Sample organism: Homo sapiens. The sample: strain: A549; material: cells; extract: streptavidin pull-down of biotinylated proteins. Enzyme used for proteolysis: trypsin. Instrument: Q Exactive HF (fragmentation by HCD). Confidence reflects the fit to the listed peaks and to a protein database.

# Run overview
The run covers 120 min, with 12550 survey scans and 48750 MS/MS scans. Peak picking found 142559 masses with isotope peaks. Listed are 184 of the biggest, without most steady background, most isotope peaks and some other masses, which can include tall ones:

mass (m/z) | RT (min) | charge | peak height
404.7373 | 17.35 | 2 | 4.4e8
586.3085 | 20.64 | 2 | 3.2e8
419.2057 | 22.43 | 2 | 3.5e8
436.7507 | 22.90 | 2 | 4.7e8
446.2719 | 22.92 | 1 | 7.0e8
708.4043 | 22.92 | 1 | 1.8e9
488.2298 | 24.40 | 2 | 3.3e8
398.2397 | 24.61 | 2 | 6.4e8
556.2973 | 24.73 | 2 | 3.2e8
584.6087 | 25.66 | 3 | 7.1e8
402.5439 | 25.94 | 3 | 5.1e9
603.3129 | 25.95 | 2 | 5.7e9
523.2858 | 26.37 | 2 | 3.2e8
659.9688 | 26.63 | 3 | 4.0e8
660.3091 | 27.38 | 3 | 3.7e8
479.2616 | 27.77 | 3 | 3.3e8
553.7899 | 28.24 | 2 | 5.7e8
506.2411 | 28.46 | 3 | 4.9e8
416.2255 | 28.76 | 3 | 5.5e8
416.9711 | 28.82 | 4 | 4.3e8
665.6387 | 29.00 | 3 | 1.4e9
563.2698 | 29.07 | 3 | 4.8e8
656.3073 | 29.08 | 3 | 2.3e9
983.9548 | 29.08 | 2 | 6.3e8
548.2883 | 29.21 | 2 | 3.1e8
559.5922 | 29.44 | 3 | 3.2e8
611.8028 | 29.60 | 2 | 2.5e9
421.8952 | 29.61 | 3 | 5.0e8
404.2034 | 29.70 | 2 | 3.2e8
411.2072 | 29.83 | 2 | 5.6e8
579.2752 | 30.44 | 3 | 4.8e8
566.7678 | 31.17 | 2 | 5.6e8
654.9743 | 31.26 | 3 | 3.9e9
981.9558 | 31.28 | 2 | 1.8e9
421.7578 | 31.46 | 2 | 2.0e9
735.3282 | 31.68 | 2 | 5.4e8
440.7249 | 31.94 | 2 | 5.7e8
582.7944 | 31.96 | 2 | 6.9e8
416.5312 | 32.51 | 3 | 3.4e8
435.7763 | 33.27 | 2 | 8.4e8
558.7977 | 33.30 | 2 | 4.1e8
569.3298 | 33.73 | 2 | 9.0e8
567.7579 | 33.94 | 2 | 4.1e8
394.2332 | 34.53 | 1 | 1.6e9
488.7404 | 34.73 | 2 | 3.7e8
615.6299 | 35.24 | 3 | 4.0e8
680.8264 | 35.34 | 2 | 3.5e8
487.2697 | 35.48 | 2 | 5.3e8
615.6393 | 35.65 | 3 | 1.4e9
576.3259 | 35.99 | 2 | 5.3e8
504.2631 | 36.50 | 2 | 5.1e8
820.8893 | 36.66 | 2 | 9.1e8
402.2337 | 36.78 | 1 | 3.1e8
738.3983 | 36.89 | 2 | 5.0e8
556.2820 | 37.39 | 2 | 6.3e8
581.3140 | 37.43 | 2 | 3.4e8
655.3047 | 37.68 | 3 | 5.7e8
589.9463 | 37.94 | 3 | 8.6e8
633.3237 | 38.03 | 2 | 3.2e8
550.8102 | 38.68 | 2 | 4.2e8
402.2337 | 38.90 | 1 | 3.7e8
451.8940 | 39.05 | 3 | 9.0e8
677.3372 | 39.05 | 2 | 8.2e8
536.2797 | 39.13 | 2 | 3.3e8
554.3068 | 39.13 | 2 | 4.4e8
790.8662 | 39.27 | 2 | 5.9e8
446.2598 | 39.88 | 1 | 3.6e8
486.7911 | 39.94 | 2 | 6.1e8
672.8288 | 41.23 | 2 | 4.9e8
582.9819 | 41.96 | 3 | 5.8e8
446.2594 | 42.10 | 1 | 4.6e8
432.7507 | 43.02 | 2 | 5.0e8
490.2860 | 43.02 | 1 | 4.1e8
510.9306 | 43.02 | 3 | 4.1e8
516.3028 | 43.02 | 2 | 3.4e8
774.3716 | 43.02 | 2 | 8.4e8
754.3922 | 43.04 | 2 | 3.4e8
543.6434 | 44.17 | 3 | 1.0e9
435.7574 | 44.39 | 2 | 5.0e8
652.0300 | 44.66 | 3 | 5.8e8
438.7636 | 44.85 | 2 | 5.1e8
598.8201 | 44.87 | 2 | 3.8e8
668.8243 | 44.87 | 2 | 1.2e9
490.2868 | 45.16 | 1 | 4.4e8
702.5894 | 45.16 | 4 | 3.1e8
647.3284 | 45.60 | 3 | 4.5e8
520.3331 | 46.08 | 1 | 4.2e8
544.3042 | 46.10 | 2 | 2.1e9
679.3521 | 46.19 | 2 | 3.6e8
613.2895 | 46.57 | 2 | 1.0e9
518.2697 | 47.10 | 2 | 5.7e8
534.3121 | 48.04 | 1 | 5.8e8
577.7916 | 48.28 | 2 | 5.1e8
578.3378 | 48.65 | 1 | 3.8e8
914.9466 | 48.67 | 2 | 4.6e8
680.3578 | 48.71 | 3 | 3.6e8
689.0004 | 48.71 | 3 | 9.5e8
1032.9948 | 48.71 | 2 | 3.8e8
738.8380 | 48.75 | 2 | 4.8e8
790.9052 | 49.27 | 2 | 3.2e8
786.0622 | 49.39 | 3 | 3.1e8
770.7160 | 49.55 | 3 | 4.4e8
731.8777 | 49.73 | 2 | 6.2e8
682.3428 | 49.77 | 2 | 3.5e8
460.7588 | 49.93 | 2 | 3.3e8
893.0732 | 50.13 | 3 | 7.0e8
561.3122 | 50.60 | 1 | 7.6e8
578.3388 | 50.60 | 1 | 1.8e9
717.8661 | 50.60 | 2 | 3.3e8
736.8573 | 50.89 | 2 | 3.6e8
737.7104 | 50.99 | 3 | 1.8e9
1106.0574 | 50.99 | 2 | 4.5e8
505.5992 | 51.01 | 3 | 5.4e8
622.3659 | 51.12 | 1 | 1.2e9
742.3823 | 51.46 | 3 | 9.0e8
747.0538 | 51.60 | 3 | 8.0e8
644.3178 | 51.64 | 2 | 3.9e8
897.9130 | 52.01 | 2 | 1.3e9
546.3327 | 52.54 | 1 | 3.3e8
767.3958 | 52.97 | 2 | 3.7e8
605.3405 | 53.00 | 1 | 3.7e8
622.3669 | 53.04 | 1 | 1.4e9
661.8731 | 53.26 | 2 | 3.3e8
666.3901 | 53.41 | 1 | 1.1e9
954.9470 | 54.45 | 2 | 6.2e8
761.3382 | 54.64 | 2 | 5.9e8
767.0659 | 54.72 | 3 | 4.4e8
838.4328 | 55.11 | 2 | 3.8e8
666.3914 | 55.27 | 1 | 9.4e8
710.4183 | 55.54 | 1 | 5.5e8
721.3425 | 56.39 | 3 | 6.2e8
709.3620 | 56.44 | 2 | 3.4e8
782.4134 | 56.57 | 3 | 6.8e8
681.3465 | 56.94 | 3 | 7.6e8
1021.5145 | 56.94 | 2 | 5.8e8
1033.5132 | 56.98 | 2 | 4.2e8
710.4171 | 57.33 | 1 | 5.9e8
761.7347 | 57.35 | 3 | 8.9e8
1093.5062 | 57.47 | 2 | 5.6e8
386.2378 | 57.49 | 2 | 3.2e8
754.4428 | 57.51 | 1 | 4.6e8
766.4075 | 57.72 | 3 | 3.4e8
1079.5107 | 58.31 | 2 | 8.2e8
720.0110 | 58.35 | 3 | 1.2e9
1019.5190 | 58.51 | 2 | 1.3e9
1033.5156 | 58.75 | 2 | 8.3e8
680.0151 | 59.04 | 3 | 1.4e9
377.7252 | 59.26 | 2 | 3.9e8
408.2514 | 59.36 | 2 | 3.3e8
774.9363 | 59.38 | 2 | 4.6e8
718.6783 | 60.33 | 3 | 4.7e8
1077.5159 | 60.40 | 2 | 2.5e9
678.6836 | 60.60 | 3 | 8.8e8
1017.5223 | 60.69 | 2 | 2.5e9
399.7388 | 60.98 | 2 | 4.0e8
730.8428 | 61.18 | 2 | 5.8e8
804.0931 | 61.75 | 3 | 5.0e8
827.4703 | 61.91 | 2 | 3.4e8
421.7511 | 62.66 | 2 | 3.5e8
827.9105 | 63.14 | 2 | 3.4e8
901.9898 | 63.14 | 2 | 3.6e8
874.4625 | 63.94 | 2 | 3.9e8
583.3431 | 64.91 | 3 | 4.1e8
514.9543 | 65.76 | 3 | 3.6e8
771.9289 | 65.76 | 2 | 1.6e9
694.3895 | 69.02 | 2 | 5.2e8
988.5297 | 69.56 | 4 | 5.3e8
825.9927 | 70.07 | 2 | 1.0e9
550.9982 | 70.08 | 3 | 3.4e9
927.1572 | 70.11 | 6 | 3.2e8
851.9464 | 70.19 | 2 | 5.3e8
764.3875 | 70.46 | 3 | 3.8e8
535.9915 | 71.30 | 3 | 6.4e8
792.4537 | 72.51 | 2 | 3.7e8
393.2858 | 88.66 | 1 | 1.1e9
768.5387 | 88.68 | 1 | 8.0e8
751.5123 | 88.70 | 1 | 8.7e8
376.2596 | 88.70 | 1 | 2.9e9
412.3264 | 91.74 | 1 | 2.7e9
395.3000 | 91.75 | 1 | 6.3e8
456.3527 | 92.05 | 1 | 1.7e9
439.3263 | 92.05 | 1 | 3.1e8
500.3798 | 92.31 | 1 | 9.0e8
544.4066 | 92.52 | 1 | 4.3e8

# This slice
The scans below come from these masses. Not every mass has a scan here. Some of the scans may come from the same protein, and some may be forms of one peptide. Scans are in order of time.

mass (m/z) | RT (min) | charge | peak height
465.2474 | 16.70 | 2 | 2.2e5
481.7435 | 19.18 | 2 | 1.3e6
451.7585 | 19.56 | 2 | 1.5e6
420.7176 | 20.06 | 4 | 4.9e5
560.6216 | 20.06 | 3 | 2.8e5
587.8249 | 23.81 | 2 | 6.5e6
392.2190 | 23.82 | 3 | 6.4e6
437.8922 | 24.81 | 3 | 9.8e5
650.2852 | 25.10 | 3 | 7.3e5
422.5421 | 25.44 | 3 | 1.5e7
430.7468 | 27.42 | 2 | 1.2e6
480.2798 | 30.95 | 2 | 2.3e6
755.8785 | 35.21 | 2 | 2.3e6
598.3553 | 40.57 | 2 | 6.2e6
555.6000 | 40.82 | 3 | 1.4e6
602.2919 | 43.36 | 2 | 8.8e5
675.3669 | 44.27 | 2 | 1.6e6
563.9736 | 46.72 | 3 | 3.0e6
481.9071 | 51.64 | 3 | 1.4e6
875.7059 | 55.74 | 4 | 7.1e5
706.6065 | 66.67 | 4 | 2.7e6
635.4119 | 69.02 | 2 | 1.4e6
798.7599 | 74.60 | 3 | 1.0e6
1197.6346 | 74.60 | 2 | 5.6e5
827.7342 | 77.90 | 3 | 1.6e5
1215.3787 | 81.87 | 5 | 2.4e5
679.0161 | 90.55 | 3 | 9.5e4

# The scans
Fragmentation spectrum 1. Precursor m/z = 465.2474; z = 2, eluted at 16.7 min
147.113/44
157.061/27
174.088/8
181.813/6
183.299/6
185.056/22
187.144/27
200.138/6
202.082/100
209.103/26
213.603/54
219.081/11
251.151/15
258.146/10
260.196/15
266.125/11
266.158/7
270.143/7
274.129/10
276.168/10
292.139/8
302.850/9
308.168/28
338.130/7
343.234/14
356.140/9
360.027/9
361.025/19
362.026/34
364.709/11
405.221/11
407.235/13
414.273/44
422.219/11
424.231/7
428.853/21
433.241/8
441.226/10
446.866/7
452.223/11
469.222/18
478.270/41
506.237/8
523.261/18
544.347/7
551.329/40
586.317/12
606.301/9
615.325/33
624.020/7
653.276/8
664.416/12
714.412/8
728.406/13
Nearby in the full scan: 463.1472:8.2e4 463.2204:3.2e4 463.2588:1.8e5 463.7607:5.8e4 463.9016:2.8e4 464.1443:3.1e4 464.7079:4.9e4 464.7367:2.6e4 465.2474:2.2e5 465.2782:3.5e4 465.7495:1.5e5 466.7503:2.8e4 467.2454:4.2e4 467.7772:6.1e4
Rank 1: SNLHAM[Oxidation]IK
Confidence in the match: 99%
Matched peaks: {"b2": 202.082, "y4-CH4SO": 414.273, "y1": 147.113, "y4": 478.270, "y5-CH4SO": 551.329, "y5": 615.325, "y5^2": 308.168, "b2-NH3": 185.056, "b5": 523.261, "LHAM[Oxidation] internal": 469.222, "y2": 260.196, "y3-CH4SO": 343.234, "y6": 728.406, "y3": 407.235, "y6-CH4SO": 664.416, "y6^2": 364.709, "b4": 452.223, "y5-CH4SO^2": 276.168, "HAM[Oxidation] internal": 356.140, "b6-CH4SO": 606.301, "b5-NH3": 506.237, "a2": 174.088, "b6-NH3": 653.276, "a4": 424.231}

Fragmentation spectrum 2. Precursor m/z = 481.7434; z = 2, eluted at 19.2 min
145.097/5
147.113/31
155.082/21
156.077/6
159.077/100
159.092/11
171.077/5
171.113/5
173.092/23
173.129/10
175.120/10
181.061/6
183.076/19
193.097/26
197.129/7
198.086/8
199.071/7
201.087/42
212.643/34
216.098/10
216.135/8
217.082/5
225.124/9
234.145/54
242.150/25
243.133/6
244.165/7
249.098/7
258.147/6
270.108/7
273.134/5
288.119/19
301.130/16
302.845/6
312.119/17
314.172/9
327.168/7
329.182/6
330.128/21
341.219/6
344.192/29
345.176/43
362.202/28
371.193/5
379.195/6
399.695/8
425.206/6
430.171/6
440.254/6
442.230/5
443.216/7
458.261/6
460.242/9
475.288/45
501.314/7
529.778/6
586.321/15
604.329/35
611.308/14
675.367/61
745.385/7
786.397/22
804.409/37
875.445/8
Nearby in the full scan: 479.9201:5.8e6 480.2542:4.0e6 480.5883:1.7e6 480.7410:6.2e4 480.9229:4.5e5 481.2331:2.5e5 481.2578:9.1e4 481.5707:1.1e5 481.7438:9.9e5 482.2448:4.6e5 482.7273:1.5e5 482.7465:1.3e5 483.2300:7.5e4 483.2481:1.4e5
Rank 1: SAEAELQSK
Confidence in the match: 99%
Matched peaks: {"b2": 159.077, "y6": 675.367, "y2": 234.145, "y4": 475.288, "y3-NH3": 345.176, "AE internal": 201.087, "y7": 804.409, "y5": 604.329, "y1": 147.113, "y3-H2O": 344.192, "y3": 362.202, "LQ internal": 242.150, "AE-CO internal": 173.092, "y7-H2O": 786.397, "EAE internal": 330.128, "b3": 288.119, "AE-H2O internal": 183.076, "EAE-H2O internal": 312.119, "y5-H2O": 586.321, "QS internal": 216.098, "AEL internal": 314.172, "EL-H2O internal": 225.124, "QS-H2O internal": 198.086, "y2-H2O": 216.135, "y8": 875.445, "EAEL internal": 443.216, "b3-H2O": 270.108, "EL internal": 243.133, "y4-NH3": 458.261, "y6-H2O^2": 329.182, "ELQ internal": 371.193, "AELQ internal": 442.230}

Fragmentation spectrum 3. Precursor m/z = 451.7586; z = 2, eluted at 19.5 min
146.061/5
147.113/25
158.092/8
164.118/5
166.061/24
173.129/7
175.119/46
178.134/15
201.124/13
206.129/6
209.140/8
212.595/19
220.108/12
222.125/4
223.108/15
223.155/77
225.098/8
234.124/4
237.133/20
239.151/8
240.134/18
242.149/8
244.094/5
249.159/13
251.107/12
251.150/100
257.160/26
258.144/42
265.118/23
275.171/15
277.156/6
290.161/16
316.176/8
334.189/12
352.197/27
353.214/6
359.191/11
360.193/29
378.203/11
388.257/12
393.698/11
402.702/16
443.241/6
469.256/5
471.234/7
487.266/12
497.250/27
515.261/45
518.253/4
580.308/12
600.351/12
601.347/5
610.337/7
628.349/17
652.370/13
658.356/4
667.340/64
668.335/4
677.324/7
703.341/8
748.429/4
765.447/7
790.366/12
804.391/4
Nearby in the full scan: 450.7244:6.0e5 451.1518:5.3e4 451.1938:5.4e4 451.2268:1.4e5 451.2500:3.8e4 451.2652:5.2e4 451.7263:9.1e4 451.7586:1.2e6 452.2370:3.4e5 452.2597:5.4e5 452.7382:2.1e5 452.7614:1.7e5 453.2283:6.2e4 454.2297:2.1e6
Rank 1: HLTYIQK
Confidence in the match: 99%
Matched peaks: {"b2": 251.150, "a2": 223.155, "b4": 515.261, "y2-NH3": 258.144, "LTY-H2O internal": 360.193, "b4-H2O": 497.250, "b3": 352.197, "y2-H2O": 257.160, "y1": 147.113, "TY internal": 265.118, "b5": 628.349, "y2": 275.171, "YI-CO internal": 249.159, "y5": 652.370, "y3": 388.257, "a5": 600.351, "b3-H2O": 334.189, "a4": 487.266, "LTY internal": 378.203, "IQ internal": 242.149, "y6": 765.447, "b5-H2O": 610.337, "precursor-NH3^2": 443.241, "YI internal": 277.156, "y6-NH3": 748.429}

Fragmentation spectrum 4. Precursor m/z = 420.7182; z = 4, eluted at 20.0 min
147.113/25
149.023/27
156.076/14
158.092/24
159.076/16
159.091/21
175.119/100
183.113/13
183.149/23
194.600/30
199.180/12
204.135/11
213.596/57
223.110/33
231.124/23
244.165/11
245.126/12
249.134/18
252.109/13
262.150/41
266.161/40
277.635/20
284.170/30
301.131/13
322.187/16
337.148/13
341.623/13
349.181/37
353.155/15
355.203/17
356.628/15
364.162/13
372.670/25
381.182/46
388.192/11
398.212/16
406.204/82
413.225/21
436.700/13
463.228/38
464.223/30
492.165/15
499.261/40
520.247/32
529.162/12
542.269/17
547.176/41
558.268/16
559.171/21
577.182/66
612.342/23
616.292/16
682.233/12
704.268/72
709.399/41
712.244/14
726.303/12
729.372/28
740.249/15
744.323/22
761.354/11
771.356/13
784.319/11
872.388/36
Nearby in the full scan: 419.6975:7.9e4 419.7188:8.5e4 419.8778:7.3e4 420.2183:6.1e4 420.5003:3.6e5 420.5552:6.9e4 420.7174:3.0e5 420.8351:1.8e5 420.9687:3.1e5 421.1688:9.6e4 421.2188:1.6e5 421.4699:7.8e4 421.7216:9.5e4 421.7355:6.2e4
Rank 1: KHYEDAQVPLTNHK
Confidence in the match: 99%
Matched peaks: {"y3-NH3": 381.182, "y6": 709.399, "y4": 499.261, "b2": 266.161, "b7": 872.388, "y2": 284.170, "y1": 147.113, "b6^2": 372.670, "y5": 612.342, "b6": 744.323, "b2-NH3": 249.134, "y6^2": 355.203, "b4": 558.268, "y3": 398.212, "TNH internal": 353.155, "b6-NH3^2": 364.162, "b5^2": 337.148, "b7^2": 436.700}

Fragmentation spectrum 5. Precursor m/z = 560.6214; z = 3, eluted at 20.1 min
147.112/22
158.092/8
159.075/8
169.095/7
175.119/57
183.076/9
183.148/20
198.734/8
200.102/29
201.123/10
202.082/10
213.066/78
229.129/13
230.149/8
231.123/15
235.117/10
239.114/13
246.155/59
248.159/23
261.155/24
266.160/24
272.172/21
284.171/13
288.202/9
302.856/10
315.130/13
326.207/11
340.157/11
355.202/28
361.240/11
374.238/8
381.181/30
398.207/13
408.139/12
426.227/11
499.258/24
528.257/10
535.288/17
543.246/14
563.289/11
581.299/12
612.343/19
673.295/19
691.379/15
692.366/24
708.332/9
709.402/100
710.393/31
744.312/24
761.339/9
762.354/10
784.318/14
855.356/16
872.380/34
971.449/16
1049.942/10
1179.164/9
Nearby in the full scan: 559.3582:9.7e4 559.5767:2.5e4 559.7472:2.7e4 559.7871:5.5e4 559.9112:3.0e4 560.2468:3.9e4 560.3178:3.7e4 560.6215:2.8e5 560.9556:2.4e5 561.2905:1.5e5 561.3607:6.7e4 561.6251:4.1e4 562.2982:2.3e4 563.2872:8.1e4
The same neutral mass as scan 4, at another charge and at about the same time. Recurring here: that scan's b7, y1, y2, y3, y4, y5, y6 and y6^2.
Rank 1: KHYEDAQVPLTNHK
Confidence in the match: 99%
Matched peaks: {"y6": 709.402, "b7": 872.380, "y3-NH3": 381.181, "y6^2": 355.202, "y6-NH3": 692.366, "b2": 266.160, "y4": 499.258, "y1": 147.112, "y5": 612.343, "b5": 673.295, "b7-NH3": 855.356, "b8": 971.449, "y6-H2O": 691.379, "y3": 398.207, "y2": 284.171, "DAQ internal": 315.130, "YED internal": 408.139, "PLTNH internal": 563.289}

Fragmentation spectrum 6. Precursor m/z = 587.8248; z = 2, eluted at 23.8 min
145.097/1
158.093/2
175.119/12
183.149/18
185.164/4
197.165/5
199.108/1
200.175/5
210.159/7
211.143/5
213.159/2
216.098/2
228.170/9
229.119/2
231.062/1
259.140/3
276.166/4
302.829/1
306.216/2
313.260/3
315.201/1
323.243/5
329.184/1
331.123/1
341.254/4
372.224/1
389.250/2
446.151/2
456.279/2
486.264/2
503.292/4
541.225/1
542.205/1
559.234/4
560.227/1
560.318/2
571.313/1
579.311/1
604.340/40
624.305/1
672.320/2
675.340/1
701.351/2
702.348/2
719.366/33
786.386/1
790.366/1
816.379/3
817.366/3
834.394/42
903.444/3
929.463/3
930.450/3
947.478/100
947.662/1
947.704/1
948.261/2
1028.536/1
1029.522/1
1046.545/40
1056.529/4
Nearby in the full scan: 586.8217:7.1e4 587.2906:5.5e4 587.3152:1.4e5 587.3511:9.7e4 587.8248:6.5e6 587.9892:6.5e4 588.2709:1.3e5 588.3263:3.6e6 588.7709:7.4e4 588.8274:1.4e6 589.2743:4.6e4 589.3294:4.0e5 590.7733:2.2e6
Rank 1: KVIDDTNITR
Confidence in the match: 99%
Matched peaks: {"y8": 947.478, "y7": 834.394, "y9": 1046.545, "y5": 604.340, "y6": 719.366, "y1": 175.119, "b2": 228.170, "b2-H2O": 210.159, "b3-H2O": 323.243, "a2": 200.175, "b2-NH3": 211.143, "y2": 276.166, "y4": 503.292, "VI-CO internal": 185.164, "b3": 341.254, "a3": 313.260, "y7-H2O": 816.379, "y8-H2O": 929.463, "y8-NH3": 930.450, "y7-NH3": 817.366, "y2-NH3": 259.140, "y3": 389.250, "DDTN internal": 446.151, "y4-NH3": 486.264, "VI internal": 213.159, "ID internal": 229.119, "b4": 456.279, "y6-H2O": 701.351, "y1-NH3": 158.093, "TN internal": 216.098, "b5": 571.313, "y9-H2O": 1028.536, "DTN internal": 331.123, "y3-NH3": 372.224, "TNI internal": 329.184, "y9-NH3": 1029.522, "precursor-NH3^2": 579.311, "DD internal": 231.062}

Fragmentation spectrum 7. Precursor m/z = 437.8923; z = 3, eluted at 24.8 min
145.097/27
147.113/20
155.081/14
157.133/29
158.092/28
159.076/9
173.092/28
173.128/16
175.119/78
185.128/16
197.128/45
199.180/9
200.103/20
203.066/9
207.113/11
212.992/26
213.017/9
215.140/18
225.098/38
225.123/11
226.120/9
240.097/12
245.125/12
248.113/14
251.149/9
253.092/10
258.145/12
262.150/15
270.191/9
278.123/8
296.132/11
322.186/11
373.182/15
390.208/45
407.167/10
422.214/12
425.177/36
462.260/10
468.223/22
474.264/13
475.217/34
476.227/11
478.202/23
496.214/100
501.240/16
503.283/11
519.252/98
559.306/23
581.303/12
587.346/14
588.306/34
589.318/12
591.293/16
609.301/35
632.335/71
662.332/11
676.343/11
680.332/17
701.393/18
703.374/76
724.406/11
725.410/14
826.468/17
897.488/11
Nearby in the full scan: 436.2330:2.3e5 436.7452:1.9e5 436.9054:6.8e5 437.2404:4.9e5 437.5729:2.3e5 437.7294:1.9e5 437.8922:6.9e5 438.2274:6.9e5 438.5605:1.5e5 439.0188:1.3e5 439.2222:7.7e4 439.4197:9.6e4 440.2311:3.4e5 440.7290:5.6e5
Rank 1: HSAEAIALEQSR
Confidence in the match: 99%
Matched peaks: {"b5": 496.214, "y4": 519.252, "y1": 175.119, "y6": 703.374, "y5": 632.335, "y3": 390.208, "b2": 225.098, "b4": 425.177, "b6": 609.301, "AI-CO internal": 157.133, "y1-NH3": 158.092, "b5-H2O": 478.202, "b7": 680.332, "b6-H2O": 591.293, "AI internal": 185.128, "y4-H2O": 501.240, "y2": 262.150, "y3-NH3": 373.182, "a6": 581.303, "y2-NH3": 245.125, "b3": 296.132, "b4-H2O": 407.167, "SA internal": 159.076, "b3-H2O": 278.123}

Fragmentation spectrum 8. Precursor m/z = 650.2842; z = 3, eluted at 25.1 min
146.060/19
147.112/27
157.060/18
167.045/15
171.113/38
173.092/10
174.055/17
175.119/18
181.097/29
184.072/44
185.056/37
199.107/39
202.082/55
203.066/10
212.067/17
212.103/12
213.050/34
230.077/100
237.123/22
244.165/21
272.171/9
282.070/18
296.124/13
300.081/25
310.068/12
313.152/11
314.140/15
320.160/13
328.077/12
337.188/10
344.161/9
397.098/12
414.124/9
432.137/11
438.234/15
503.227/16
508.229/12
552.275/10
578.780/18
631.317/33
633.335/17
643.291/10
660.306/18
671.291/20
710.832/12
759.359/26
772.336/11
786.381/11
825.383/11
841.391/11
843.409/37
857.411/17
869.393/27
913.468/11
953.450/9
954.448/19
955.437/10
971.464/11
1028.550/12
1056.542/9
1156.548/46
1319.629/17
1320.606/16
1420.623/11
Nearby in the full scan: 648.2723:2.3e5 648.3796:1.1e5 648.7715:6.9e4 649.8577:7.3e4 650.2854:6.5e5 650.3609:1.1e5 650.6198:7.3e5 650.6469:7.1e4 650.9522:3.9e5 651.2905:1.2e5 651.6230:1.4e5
Rank 1: NDSDPTYGQQGHPNTW[Trp->Kynurenin]K
Confidence in the match: 90%
Matched peaks: {"b2": 230.077, "a2": 202.082, "y10": 1156.548, "PT internal": 199.107, "PT-CO internal": 171.113, "y7": 843.409, "DS-H2O internal": 185.056, "b2-NH3": 213.050, "y5-H2O": 631.317, "PT-H2O internal": 181.097, "y1": 147.112, "y13^2": 759.359, "b3-NH3": 300.081, "y8-NH3": 954.448, "y11^2": 660.306, "y10^2": 578.780, "y11": 1319.629, "b2-H2O": 212.067, "PNTW[Trp->Kynurenin] internal": 503.227, "y3": 438.234, "y2-NH3": 320.160, "y12^2": 710.832, "PN internal": 212.103, "y6": 786.381, "PNT internal": 313.152, "y8": 971.464, "b4": 432.137, "y4": 552.275, "DS internal": 203.066, "y2": 337.188, "b4-H2O": 414.124, "y8-H2O": 953.450}

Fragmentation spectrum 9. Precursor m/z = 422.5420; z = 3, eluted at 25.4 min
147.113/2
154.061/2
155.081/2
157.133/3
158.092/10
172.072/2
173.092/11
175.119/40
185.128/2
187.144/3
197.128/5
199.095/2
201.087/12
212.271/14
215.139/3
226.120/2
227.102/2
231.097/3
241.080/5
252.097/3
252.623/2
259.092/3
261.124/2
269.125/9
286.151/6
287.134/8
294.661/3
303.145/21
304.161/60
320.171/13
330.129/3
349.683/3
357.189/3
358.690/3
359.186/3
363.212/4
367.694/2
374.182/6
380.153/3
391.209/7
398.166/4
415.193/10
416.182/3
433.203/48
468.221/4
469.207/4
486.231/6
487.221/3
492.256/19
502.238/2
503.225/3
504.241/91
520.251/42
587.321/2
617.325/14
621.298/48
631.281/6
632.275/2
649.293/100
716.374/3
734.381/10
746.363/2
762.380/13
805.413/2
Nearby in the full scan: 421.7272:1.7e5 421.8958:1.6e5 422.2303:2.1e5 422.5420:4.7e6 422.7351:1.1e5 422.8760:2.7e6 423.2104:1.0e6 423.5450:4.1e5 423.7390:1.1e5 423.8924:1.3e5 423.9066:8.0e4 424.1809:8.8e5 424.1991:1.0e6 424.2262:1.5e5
Rank 1: LEFNLETM[Oxidation]PR
Confidence in the match: 40%
Other possibilities: anything else, 60%
Matched peaks: {"y5": 649.293, "b4": 504.241, "y4": 520.251, "y1": 175.119, "b5": 617.325, "y6": 762.380, "y1-NH3": 158.092, "b4-H2O": 486.231, "y5-H2O": 631.281, "y4-NH3": 503.225, "b4-NH3": 487.221, "ET internal": 231.097, "a2": 215.139, "y4-H2O": 502.238, "b6": 746.363, "y5-NH3": 632.275}

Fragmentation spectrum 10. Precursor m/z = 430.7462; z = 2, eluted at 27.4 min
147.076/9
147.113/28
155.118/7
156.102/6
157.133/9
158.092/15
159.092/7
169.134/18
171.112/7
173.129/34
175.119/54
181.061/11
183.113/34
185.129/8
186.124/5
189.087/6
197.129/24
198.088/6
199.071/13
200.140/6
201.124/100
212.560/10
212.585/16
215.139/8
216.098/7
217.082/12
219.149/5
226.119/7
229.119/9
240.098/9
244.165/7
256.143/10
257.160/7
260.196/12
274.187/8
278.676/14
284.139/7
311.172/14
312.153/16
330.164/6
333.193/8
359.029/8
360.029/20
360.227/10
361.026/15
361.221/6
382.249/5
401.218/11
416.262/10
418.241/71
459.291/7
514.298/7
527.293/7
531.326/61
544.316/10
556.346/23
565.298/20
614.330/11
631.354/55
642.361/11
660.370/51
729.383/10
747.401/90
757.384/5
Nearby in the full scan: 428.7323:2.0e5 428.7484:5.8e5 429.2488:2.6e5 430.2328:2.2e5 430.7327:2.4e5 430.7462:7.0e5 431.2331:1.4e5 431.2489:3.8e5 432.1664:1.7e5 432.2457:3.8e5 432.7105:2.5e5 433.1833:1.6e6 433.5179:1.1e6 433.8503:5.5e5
Rank 1: LSELGSVR
Confidence in the match: 99%
Matched peaks: {"b2": 201.124, "y7": 747.401, "y4": 418.241, "y5": 531.326, "y1": 175.119, "y6": 660.370, "b2-H2O": 183.113, "a2": 173.129, "b3-H2O": 312.153, "y1-NH3": 158.092, "SE-H2O internal": 199.071, "SE internal": 217.082, "y6-H2O": 642.361, "y4-NH3": 401.218, "y7-H2O": 729.383, "y2": 274.187, "y2-NH3": 257.160, "y5-NH3": 514.298, "LG internal": 171.112, "y3": 361.221, "b3": 330.164, "SE-CO internal": 189.087}

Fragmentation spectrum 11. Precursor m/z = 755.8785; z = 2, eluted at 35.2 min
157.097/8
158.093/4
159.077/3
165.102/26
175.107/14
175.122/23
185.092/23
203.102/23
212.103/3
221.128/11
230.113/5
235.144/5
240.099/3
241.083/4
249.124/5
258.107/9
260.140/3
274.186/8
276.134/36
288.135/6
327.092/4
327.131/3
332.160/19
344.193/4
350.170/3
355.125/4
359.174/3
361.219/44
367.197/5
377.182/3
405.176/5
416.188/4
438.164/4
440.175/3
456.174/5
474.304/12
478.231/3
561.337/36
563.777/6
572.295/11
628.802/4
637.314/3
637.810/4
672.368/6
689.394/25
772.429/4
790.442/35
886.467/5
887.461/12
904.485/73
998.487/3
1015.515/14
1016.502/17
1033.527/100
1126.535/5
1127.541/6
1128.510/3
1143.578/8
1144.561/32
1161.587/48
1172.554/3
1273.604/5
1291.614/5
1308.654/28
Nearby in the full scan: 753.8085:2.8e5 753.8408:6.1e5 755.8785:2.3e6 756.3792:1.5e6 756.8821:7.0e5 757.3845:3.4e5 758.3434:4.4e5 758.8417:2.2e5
Rank 1: TTFQENTQSISVR
Confidence in the match: 99%
Matched peaks: {"y9": 1033.527, "y8": 904.485, "y10": 1161.587, "y3": 361.219, "y5": 561.337, "FQ internal": 276.134, "y7": 790.442, "y10-NH3": 1144.561, "y11": 1308.654, "y6": 689.394, "b2-H2O": 185.092, "b2": 203.102, "y1": 175.122, "b3-H2O": 332.160, "y9-NH3": 1016.502, "a2": 175.107, "y9-H2O": 1015.515, "y4": 474.304, "y8-NH3": 887.461, "y10-H2O^2": 572.295, "TF-CO internal": 221.128, "QE internal": 258.107, "y2": 274.186, "y10-H2O": 1143.578, "y6-NH3": 672.368, "y8-H2O": 886.467, "TF internal": 249.124, "TQ internal": 230.113, "FQE internal": 405.176, "y7-H2O": 772.429, "y3-NH3": 344.193, "y1-NH3": 158.093, "b4": 478.231, "TFQ internal": 377.182, "QE-H2O internal": 240.099, "b3": 350.170, "TQ-H2O internal": 212.103, "TFQ-H2O internal": 359.174}

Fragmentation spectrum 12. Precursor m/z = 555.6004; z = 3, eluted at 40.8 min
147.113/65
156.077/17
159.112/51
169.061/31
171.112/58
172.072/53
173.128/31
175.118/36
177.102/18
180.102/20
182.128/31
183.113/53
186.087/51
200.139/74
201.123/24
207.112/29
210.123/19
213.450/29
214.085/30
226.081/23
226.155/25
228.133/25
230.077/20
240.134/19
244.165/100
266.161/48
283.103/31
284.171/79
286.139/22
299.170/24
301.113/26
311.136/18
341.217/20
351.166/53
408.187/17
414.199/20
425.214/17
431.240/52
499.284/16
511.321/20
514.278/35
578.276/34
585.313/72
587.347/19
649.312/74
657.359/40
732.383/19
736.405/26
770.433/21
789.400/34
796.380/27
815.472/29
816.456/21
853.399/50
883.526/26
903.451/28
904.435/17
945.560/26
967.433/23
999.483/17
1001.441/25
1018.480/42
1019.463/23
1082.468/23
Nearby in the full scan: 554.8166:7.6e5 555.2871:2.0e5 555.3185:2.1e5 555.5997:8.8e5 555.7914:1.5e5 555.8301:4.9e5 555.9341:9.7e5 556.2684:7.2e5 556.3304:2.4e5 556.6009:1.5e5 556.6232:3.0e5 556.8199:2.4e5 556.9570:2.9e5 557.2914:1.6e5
Rank 1: LGQNGLDNGFAM[Oxidation]FHK
Confidence in the match: 99%
Matched peaks: {"y2": 284.171, "y5": 649.312, "y5-CH4SO": 585.313, "y1": 147.113, "b2": 171.112, "y3": 431.240, "y7": 853.399, "y2-H2O": 266.161, "y4-CH4SO": 514.278, "y7-CH4SO": 789.400, "y4": 578.276, "y8-CH4SO": 903.451, "y6": 796.380, "b3": 299.170, "y8": 967.433, "y9": 1082.468, "GLD internal": 286.139, "y6-CH4SO": 732.383}

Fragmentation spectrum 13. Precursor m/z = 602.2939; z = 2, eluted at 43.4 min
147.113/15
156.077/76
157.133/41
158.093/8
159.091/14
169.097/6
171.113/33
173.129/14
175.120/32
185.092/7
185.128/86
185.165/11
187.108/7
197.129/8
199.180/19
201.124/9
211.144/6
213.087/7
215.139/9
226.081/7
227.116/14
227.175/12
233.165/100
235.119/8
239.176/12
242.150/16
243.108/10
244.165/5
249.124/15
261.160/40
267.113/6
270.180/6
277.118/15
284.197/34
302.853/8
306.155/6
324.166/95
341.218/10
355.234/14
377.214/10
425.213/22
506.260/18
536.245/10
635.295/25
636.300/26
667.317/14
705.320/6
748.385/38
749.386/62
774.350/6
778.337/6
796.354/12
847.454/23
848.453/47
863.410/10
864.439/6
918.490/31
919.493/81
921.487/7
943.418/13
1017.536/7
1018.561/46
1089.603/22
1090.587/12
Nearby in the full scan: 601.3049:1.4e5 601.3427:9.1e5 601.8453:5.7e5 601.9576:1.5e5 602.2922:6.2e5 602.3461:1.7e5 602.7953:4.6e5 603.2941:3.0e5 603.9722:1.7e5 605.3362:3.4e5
Rank 1: FLFENQTPAH
Confidence in the match: 99%
Matched peaks: {"a2": 233.165, "y3": 324.166, "y1": 156.077, "b2": 261.160, "y4": 425.213, "y6": 667.317, "y2": 227.116, "y8": 943.418, "y7": 796.354, "y5-NH3": 536.245, "y3-H2O": 306.155, "y7-H2O": 778.337}

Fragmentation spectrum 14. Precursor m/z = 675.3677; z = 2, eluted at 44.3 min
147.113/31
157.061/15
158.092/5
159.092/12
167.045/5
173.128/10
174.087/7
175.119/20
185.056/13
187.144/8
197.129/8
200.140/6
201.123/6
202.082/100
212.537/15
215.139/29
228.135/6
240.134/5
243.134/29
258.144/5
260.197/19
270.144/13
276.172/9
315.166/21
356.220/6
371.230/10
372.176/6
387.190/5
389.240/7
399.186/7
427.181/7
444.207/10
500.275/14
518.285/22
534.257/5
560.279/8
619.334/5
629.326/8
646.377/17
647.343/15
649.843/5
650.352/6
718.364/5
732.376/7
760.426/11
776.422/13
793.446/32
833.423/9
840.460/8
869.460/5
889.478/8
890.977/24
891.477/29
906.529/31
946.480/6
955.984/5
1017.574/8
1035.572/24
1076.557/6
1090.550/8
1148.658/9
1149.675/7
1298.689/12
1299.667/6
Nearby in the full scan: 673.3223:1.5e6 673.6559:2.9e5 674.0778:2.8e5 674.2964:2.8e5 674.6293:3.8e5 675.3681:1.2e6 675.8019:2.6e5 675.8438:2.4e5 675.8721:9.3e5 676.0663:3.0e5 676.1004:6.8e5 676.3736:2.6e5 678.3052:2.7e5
Rank 1: SNLELFKEELK
Confidence in the match: 99%
Matched peaks: {"b2": 202.082, "y6": 793.446, "y7": 906.529, "y1": 147.113, "LE internal": 243.134, "LE-CO internal": 215.139, "y8": 1035.572, "y4": 518.285, "b3": 315.166, "y2": 260.197, "y5": 646.377, "y4-H2O": 500.275, "y6-NH3": 776.422, "b2-NH3": 185.056, "y3-H2O": 371.230, "b4": 444.207, "y9": 1148.658, "FK internal": 276.172, "b9": 1090.550, "y3": 389.240, "a2": 174.087, "b4-NH3": 427.181, "NL internal": 228.135, "LEL internal": 356.220, "NL-CO internal": 200.140, "EEL internal": 372.176, "KE-H2O internal": 240.134, "KEE internal": 387.190, "FKEE internal": 534.257, "KE internal": 258.144}

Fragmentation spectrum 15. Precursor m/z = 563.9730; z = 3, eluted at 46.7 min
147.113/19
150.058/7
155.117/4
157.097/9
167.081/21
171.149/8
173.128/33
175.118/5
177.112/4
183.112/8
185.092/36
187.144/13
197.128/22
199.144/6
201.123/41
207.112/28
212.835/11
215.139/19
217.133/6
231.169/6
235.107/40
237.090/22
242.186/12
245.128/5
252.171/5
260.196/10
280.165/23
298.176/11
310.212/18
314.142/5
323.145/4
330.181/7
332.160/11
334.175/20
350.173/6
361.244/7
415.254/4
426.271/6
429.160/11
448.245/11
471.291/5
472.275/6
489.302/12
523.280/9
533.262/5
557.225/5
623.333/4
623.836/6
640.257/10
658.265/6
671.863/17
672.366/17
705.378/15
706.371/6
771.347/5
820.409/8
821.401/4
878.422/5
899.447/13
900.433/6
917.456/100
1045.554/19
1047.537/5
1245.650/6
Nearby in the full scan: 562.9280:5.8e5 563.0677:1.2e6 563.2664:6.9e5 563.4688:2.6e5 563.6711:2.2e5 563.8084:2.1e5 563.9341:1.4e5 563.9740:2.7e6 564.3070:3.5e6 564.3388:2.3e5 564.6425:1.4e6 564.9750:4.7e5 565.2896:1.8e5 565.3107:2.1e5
Rank 1: LSFPSIKPDTDQTLK
Confidence in the match: 99%
Matched peaks: {"y8": 917.456, "b2": 201.123, "SF internal": 235.107, "PS internal": 185.092, "a2": 173.128, "SF-CO internal": 207.112, "PSI-H2O internal": 280.165, "TL-H2O internal": 197.128, "PS-H2O internal": 167.081, "y9": 1045.554, "y1": 147.113, "TL internal": 215.139, "y12^2 isotope": 672.366, "y12^2": 671.863, "y6": 705.378, "TL-CO internal": 187.144, "y8-H2O": 899.447, "y2-H2O": 242.186, "y4": 489.302, "PSI internal": 298.176, "SFP internal": 332.160, "y12^3": 448.245, "PDTD internal": 429.160, "y2": 260.196, "PS-CO internal": 157.097, "y9^2": 523.280, "y7": 820.409, "b2-H2O": 183.112, "b3-H2O": 330.181, "y3": 361.244, "y11^2 isotope": 623.836, "PDTDQT internal": 658.265, "y8-NH3": 900.433, "y4-NH3": 472.275, "PSIK internal": 426.271, "FP-CO internal": 217.133, "FP internal": 245.128, "y4-H2O": 471.291, "y11^2": 623.333}

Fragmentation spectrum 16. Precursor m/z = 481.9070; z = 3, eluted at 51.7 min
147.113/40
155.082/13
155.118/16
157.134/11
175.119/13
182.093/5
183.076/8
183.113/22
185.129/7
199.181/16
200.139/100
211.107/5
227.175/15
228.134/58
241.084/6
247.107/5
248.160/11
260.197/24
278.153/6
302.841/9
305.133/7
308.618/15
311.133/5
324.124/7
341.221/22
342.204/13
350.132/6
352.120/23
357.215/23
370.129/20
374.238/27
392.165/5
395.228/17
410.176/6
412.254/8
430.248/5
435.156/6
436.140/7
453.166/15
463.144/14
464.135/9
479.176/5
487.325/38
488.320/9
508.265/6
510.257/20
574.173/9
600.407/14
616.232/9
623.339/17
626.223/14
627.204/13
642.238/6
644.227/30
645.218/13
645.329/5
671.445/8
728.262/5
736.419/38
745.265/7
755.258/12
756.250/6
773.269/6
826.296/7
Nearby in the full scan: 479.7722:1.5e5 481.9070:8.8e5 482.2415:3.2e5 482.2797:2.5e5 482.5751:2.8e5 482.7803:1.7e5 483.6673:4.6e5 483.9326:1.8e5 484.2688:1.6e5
Rank 1: QAQEYEALLNIK and an aluminium ion in place of three protons (+23.958 Da), position not fixed by the fragments
Confidence in the match: 90%
Matched peaks: {"y1": 147.113, "y4": 487.325, "b5": 644.227, "y3": 374.238, "y2": 260.197, "y3-NH3": 357.215, "LLN internal": 341.221, "y5": 600.407, "b5-NH3": 627.204, "b6-H2O": 755.258, "b4-NH3": 464.135, "a5": 616.232, "QE[Cation:Al]YE internal": 574.173, "ALLN internal": 412.254, "y6": 671.445, "b2-NH3": 183.076, "b7-H2O": 826.296, "b6": 773.269, "b3-NH3": 311.133, "b2-H2O": 182.093}

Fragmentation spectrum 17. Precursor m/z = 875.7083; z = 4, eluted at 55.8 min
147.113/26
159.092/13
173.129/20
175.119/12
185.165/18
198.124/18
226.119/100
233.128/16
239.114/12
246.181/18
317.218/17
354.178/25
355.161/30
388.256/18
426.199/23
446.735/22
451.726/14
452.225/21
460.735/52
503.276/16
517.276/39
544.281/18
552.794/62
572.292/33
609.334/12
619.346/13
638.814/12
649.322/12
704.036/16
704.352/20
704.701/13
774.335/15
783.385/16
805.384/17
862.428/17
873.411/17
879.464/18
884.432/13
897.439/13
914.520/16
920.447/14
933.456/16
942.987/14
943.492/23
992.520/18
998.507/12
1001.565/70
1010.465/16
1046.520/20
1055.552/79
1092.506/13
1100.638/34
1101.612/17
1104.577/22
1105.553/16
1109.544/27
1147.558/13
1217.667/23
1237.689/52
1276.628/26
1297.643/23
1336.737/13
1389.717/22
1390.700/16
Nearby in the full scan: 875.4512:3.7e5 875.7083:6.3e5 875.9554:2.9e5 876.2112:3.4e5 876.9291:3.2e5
Rank 1: GDPQQQSITHIAIPQEAYNAVHVSGSPTALAAVK via the M+1 peak
Confidence in the match: 90%
Matched peaks: {"y21^2": 1055.552, "y11": 1001.565, "y13": 1237.689, "y12": 1100.638, "PQE internal": 355.161, "y1": 147.113, "b12": 1276.628, "PQQ internal": 354.178, "PQEA internal": 426.199, "y19^2 isotope": 943.492, "b13": 1389.717, "b19^2": 1046.520, "y4": 388.256, "y2": 246.181, "b24^3": 862.428, "y3": 317.218, "y21^3": 704.036, "y10": 914.520, "y19^2": 942.987, "y13^2": 619.346, "b10": 1092.506, "y20-NH3^2": 998.507, "b12^2": 638.814}

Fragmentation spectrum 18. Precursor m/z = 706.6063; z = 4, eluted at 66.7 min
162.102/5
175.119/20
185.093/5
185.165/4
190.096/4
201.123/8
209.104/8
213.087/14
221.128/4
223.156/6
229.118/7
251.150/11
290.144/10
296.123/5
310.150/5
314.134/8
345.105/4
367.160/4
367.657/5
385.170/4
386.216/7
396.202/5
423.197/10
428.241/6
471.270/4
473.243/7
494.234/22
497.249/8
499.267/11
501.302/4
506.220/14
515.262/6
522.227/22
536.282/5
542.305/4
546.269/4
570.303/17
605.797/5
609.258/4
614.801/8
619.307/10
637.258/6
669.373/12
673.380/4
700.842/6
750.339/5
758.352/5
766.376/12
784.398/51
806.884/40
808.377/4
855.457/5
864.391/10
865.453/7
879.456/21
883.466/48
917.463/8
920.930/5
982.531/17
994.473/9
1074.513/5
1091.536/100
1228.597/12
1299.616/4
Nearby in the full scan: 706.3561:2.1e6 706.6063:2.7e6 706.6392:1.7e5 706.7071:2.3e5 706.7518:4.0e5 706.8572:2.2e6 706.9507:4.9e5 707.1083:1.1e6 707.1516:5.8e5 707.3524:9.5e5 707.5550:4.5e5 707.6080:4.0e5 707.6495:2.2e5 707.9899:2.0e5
Rank 1: TFLHAVDVVLDPDTAHPDLFLSEDR via the M+1 peak
Confidence in the match: 99%
Matched peaks: {"y9": 1091.536, "b7": 784.398, "b8": 883.466, "y14^2": 806.884, "PDTAH internal": 522.227, "y7": 879.456, "y1": 175.119, "b5": 570.303, "b9": 982.531, "DP internal": 213.087, "y4": 506.220, "y6": 766.376, "y10": 1228.597, "b6": 669.373, "b4": 499.267, "LH internal": 251.150, "y15^2": 864.391, "y2": 290.144, "y5": 619.307, "HAVD internal": 423.197, "y8": 994.473, "HA internal": 209.104, "y10^2": 614.801, "PDT internal": 314.134, "LS internal": 201.123, "LD internal": 229.118, "b8-H2O": 865.453, "LH-CO internal": 223.156, "y12^2": 700.842, "y10-H2O^2": 605.797, "DP-CO internal": 185.093, "y16^2": 920.930, "PDT-H2O internal": 296.123, "TAH internal": 310.150, "y9-NH3": 1074.513, "y13^2": 758.352, "a2": 221.128, "y9^2": 546.269, "a5": 542.305, "y11": 1299.616, "PDTA internal": 385.170, "a4": 471.270}

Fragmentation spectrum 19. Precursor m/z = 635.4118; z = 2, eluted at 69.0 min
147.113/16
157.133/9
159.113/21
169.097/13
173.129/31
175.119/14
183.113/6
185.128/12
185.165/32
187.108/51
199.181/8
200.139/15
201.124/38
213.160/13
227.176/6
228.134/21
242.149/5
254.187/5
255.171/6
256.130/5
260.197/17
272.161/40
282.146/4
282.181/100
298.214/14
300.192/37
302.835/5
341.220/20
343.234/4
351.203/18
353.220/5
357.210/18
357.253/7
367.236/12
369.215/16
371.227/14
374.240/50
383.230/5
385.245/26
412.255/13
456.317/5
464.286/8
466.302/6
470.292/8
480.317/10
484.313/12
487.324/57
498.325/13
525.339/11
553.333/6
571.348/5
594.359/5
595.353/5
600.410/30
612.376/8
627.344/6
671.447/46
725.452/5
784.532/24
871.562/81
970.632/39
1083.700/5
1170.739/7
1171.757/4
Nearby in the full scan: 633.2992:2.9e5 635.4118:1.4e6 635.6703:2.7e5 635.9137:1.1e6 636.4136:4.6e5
Rank 1: VSIVSLAILNLK
Confidence in the match: 99%
Matched peaks: {"b3-H2O": 282.181, "y8": 871.562, "y4": 487.324, "b2": 187.108, "y3": 374.240, "y6": 671.447, "SLA internal": 272.161, "y9": 970.632, "SI internal": 201.124, "b3": 300.192, "IV-CO internal": 185.165, "SI-CO internal": 173.129, "y5": 600.410, "SLAI internal": 385.245, "y7": 784.532, "LN internal": 228.134, "a2": 159.113, "ILN internal": 341.220, "y3-NH3": 357.210, "y2": 260.197, "y1": 147.113, "LN-CO internal": 200.139, "VSLA internal": 371.227, "LAI internal": 298.214, "AILN internal": 412.255, "IV internal": 213.160, "b2-H2O": 169.097, "LA internal": 185.128, "LA-CO internal": 157.133, "IL-CO internal": 199.181, "y11": 1170.739, "IL internal": 227.176, "SI-H2O internal": 183.113}

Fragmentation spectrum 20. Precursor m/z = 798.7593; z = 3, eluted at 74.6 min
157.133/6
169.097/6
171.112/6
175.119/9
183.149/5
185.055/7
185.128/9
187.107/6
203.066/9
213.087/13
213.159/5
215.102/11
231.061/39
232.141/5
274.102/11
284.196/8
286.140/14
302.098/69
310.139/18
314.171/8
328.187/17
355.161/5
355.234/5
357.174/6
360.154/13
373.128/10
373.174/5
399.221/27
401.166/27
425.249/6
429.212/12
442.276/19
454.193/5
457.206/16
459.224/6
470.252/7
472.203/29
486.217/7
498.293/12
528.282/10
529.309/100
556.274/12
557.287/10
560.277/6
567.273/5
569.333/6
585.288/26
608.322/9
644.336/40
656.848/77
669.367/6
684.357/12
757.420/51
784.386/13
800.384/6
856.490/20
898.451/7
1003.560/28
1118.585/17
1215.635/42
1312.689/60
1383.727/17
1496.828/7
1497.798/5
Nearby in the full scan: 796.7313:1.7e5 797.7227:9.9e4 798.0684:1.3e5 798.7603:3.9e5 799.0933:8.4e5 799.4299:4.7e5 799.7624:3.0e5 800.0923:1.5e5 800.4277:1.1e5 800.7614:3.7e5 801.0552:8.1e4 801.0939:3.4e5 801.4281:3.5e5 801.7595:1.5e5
Rank 1: DDAVALVDVIAPPDFVLDSPIGR
Confidence in the match: 99%
Matched peaks: {"y5": 529.309, "y12^2": 656.848, "b3": 302.098, "y12": 1312.689, "y7": 757.420, "y11": 1215.635, "y6": 644.336, "b2": 231.061, "b5": 472.203, "y9": 1003.560, "ALVD internal": 399.221, "b4": 401.166, "b6": 585.288, "y8": 856.490, "y4": 442.276, "PPD internal": 310.139, "y13": 1383.727, "LVD internal": 328.187, "y10": 1118.585, "PPDF internal": 457.206, "DAV internal": 286.140, "PDF internal": 360.154, "PD internal": 213.087, "PPDFV internal": 556.274, "b7": 684.357, "a3": 274.102, "VD internal": 215.102, "y1": 175.119, "a2": 203.066, "AL internal": 185.128, "y11^2": 608.322, "VAL internal": 284.196, "VDV internal": 314.171, "b9": 898.451, "AL-CO internal": 157.133, "AV internal": 171.112, "VD-CO internal": 187.107, "DAVA internal": 357.174, "AP internal": 169.097, "y4-NH3": 425.249, "PDFV internal": 459.224, "y2": 232.141, "b6-H2O": 567.273, "a4": 373.174, "LV internal": 213.159, "AVAL internal": 355.234, "b5-H2O": 454.193}

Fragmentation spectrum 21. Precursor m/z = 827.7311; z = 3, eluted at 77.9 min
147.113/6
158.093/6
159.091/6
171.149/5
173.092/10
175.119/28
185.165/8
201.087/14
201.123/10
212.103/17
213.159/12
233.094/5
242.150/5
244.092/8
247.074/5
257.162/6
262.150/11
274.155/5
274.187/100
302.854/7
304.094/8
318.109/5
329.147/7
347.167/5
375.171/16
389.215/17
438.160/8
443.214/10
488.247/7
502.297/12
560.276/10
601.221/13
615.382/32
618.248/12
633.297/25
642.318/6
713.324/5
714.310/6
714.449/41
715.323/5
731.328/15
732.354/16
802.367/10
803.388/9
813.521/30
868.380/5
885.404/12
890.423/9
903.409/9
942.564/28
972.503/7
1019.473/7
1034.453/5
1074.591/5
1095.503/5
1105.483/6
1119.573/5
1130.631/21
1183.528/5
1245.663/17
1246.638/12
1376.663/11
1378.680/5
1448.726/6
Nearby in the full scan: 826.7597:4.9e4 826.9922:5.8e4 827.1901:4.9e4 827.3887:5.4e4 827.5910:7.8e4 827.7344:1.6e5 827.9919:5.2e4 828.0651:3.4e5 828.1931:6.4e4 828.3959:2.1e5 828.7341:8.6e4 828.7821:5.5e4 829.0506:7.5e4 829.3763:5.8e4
Rank 1: QDPNYLATMAMDGMEVVILDVR
Confidence in the match: 99%
Matched peaks: {"y2": 274.187, "y6": 714.449, "y5": 615.382, "y7": 813.521, "y1": 175.119, "y8": 942.564, "y10": 1130.631, "y11": 1245.663, "PN internal": 212.103, "y3": 389.215, "ATMA internal": 375.171, "b6": 731.328, "b5-NH3": 601.221, "b8-H2O": 885.404, "VI internal": 213.159, "b5": 618.248, "y4": 502.297, "b7": 802.367, "AT internal": 173.092, "b8": 903.409, "MDG internal": 304.094, "VI-CO internal": 185.165, "b2": 244.092, "b4-NH3": 438.160, "PNYL internal": 488.247, "b10": 1105.483, "b6-NH3": 714.310, "y2-NH3": 257.162, "y1-NH3": 158.093, "b6-H2O": 713.324, "TM internal": 233.094, "AMD internal": 318.109, "MD internal": 247.074, "b9": 1034.453, "y20^2": 1119.573}

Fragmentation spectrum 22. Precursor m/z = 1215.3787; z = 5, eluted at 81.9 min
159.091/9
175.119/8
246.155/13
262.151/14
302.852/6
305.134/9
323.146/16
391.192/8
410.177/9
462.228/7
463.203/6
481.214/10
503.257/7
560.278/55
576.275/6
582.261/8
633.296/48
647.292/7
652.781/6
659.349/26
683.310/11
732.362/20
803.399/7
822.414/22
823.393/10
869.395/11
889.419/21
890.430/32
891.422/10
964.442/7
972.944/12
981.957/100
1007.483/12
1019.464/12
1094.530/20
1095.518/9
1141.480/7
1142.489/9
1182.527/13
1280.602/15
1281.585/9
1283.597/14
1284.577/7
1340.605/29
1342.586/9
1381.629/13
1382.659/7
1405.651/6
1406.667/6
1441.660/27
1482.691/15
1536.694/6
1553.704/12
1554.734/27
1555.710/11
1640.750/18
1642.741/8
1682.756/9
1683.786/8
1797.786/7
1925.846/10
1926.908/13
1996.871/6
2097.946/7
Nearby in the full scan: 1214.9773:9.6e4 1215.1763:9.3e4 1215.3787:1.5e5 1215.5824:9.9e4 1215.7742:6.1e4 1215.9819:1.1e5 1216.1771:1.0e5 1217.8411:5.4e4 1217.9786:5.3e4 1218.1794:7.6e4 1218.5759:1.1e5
Rank 1: unassigned

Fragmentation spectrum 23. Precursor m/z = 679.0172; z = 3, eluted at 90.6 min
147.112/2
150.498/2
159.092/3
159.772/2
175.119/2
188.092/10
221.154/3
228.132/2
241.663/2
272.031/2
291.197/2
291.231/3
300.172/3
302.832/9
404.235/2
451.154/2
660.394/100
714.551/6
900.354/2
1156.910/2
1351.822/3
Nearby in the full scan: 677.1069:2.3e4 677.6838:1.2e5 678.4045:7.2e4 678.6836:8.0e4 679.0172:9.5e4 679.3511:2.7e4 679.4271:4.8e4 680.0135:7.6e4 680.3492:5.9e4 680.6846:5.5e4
Rank 1: not identified

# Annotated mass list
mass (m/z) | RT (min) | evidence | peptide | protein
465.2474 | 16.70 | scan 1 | SNLHAM[Oxidation]IK | PRPF40A
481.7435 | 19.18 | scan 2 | SAEAELQSK | PLEC
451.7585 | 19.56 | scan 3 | HLTYIQK | ACOX3
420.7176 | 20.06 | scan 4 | KHYEDAQVPLTNHK | USP3
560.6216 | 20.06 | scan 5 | KHYEDAQVPLTNHK | USP3
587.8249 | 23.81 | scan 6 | KVIDDTNITR | KRT18 (or a close relative)
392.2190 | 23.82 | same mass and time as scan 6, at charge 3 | KVIDDTNITR | KRT18 (or a close relative)
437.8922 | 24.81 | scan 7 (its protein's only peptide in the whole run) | HSAEAIALEQSR | EHMT2 (rests on one peptide)
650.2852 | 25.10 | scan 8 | NDSDPTYGQQGHPNTW[Trp->Kynurenin]K | LPP
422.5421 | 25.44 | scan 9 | LEFNLETM[Oxidation]PR (only a guess) | TIE1, if the peptide is right
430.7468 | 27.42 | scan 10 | LSELGSVR | PLEC
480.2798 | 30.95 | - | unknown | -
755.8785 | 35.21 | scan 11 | TTFQENTQSISVR | SMCHD1
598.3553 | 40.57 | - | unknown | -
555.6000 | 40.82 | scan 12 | LGQNGLDNGFAM[Oxidation]FHK | ACOX3
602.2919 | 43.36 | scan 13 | FLFENQTPAH | U2SURP
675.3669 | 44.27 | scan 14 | SNLELFKEELK | U2SURP
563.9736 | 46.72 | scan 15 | LSFPSIKPDTDQTLK | DPF2
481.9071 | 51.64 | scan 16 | QAQEYEALLNIK and an aluminium ion in place of three protons (+23.958 Da), position not fixed by the fragments | KRT18 (or a close relative)
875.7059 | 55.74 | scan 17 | GDPQQQSITHIAIPQEAYNAVHVSGSPTALAAVK via the M+1 peak | QRICH1
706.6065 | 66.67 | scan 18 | TFLHAVDVVLDPDTAHPDLFLSEDR via the M+1 peak | BTN2A1
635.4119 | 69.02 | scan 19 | VSIVSLAILNLK | ACOX3
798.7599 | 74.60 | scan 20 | DDAVALVDVIAPPDFVLDSPIGR | ACOX3
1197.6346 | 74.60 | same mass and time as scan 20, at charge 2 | DDAVALVDVIAPPDFVLDSPIGR | ACOX3
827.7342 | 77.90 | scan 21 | QDPNYLATMAMDGMEVVILDVR | DCAF7
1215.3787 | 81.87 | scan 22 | unknown | -
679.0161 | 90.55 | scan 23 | unknown | -

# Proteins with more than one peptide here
- Scans 2 and 10: 2 peptides of Plectin (PLEC, Q15149). These scans cover residues 1710-1718 and 3478-3485 of its 4684 residues.
- Scans 3, 12, 19 and 20: 4 peptides of Peroxisomal acyl-coenzyme A oxidase 3 (ACOX3, O15254). These scans cover residues 140-146, 251-265, 309-320 and 635-657 of its 700 residues.
- Scans 6 and 16: 2 peptides of Keratin, type I cytoskeletal 18 (KRT18, P05783). These scans cover residues 187-196 and 359-370 of its 430 residues.
- Scans 13 and 14: 2 peptides of U2 snRNP-associated SURP motif-containing protein (U2SURP, O15042). These scans cover residues 202-212 and 461-470 of its 1029 residues.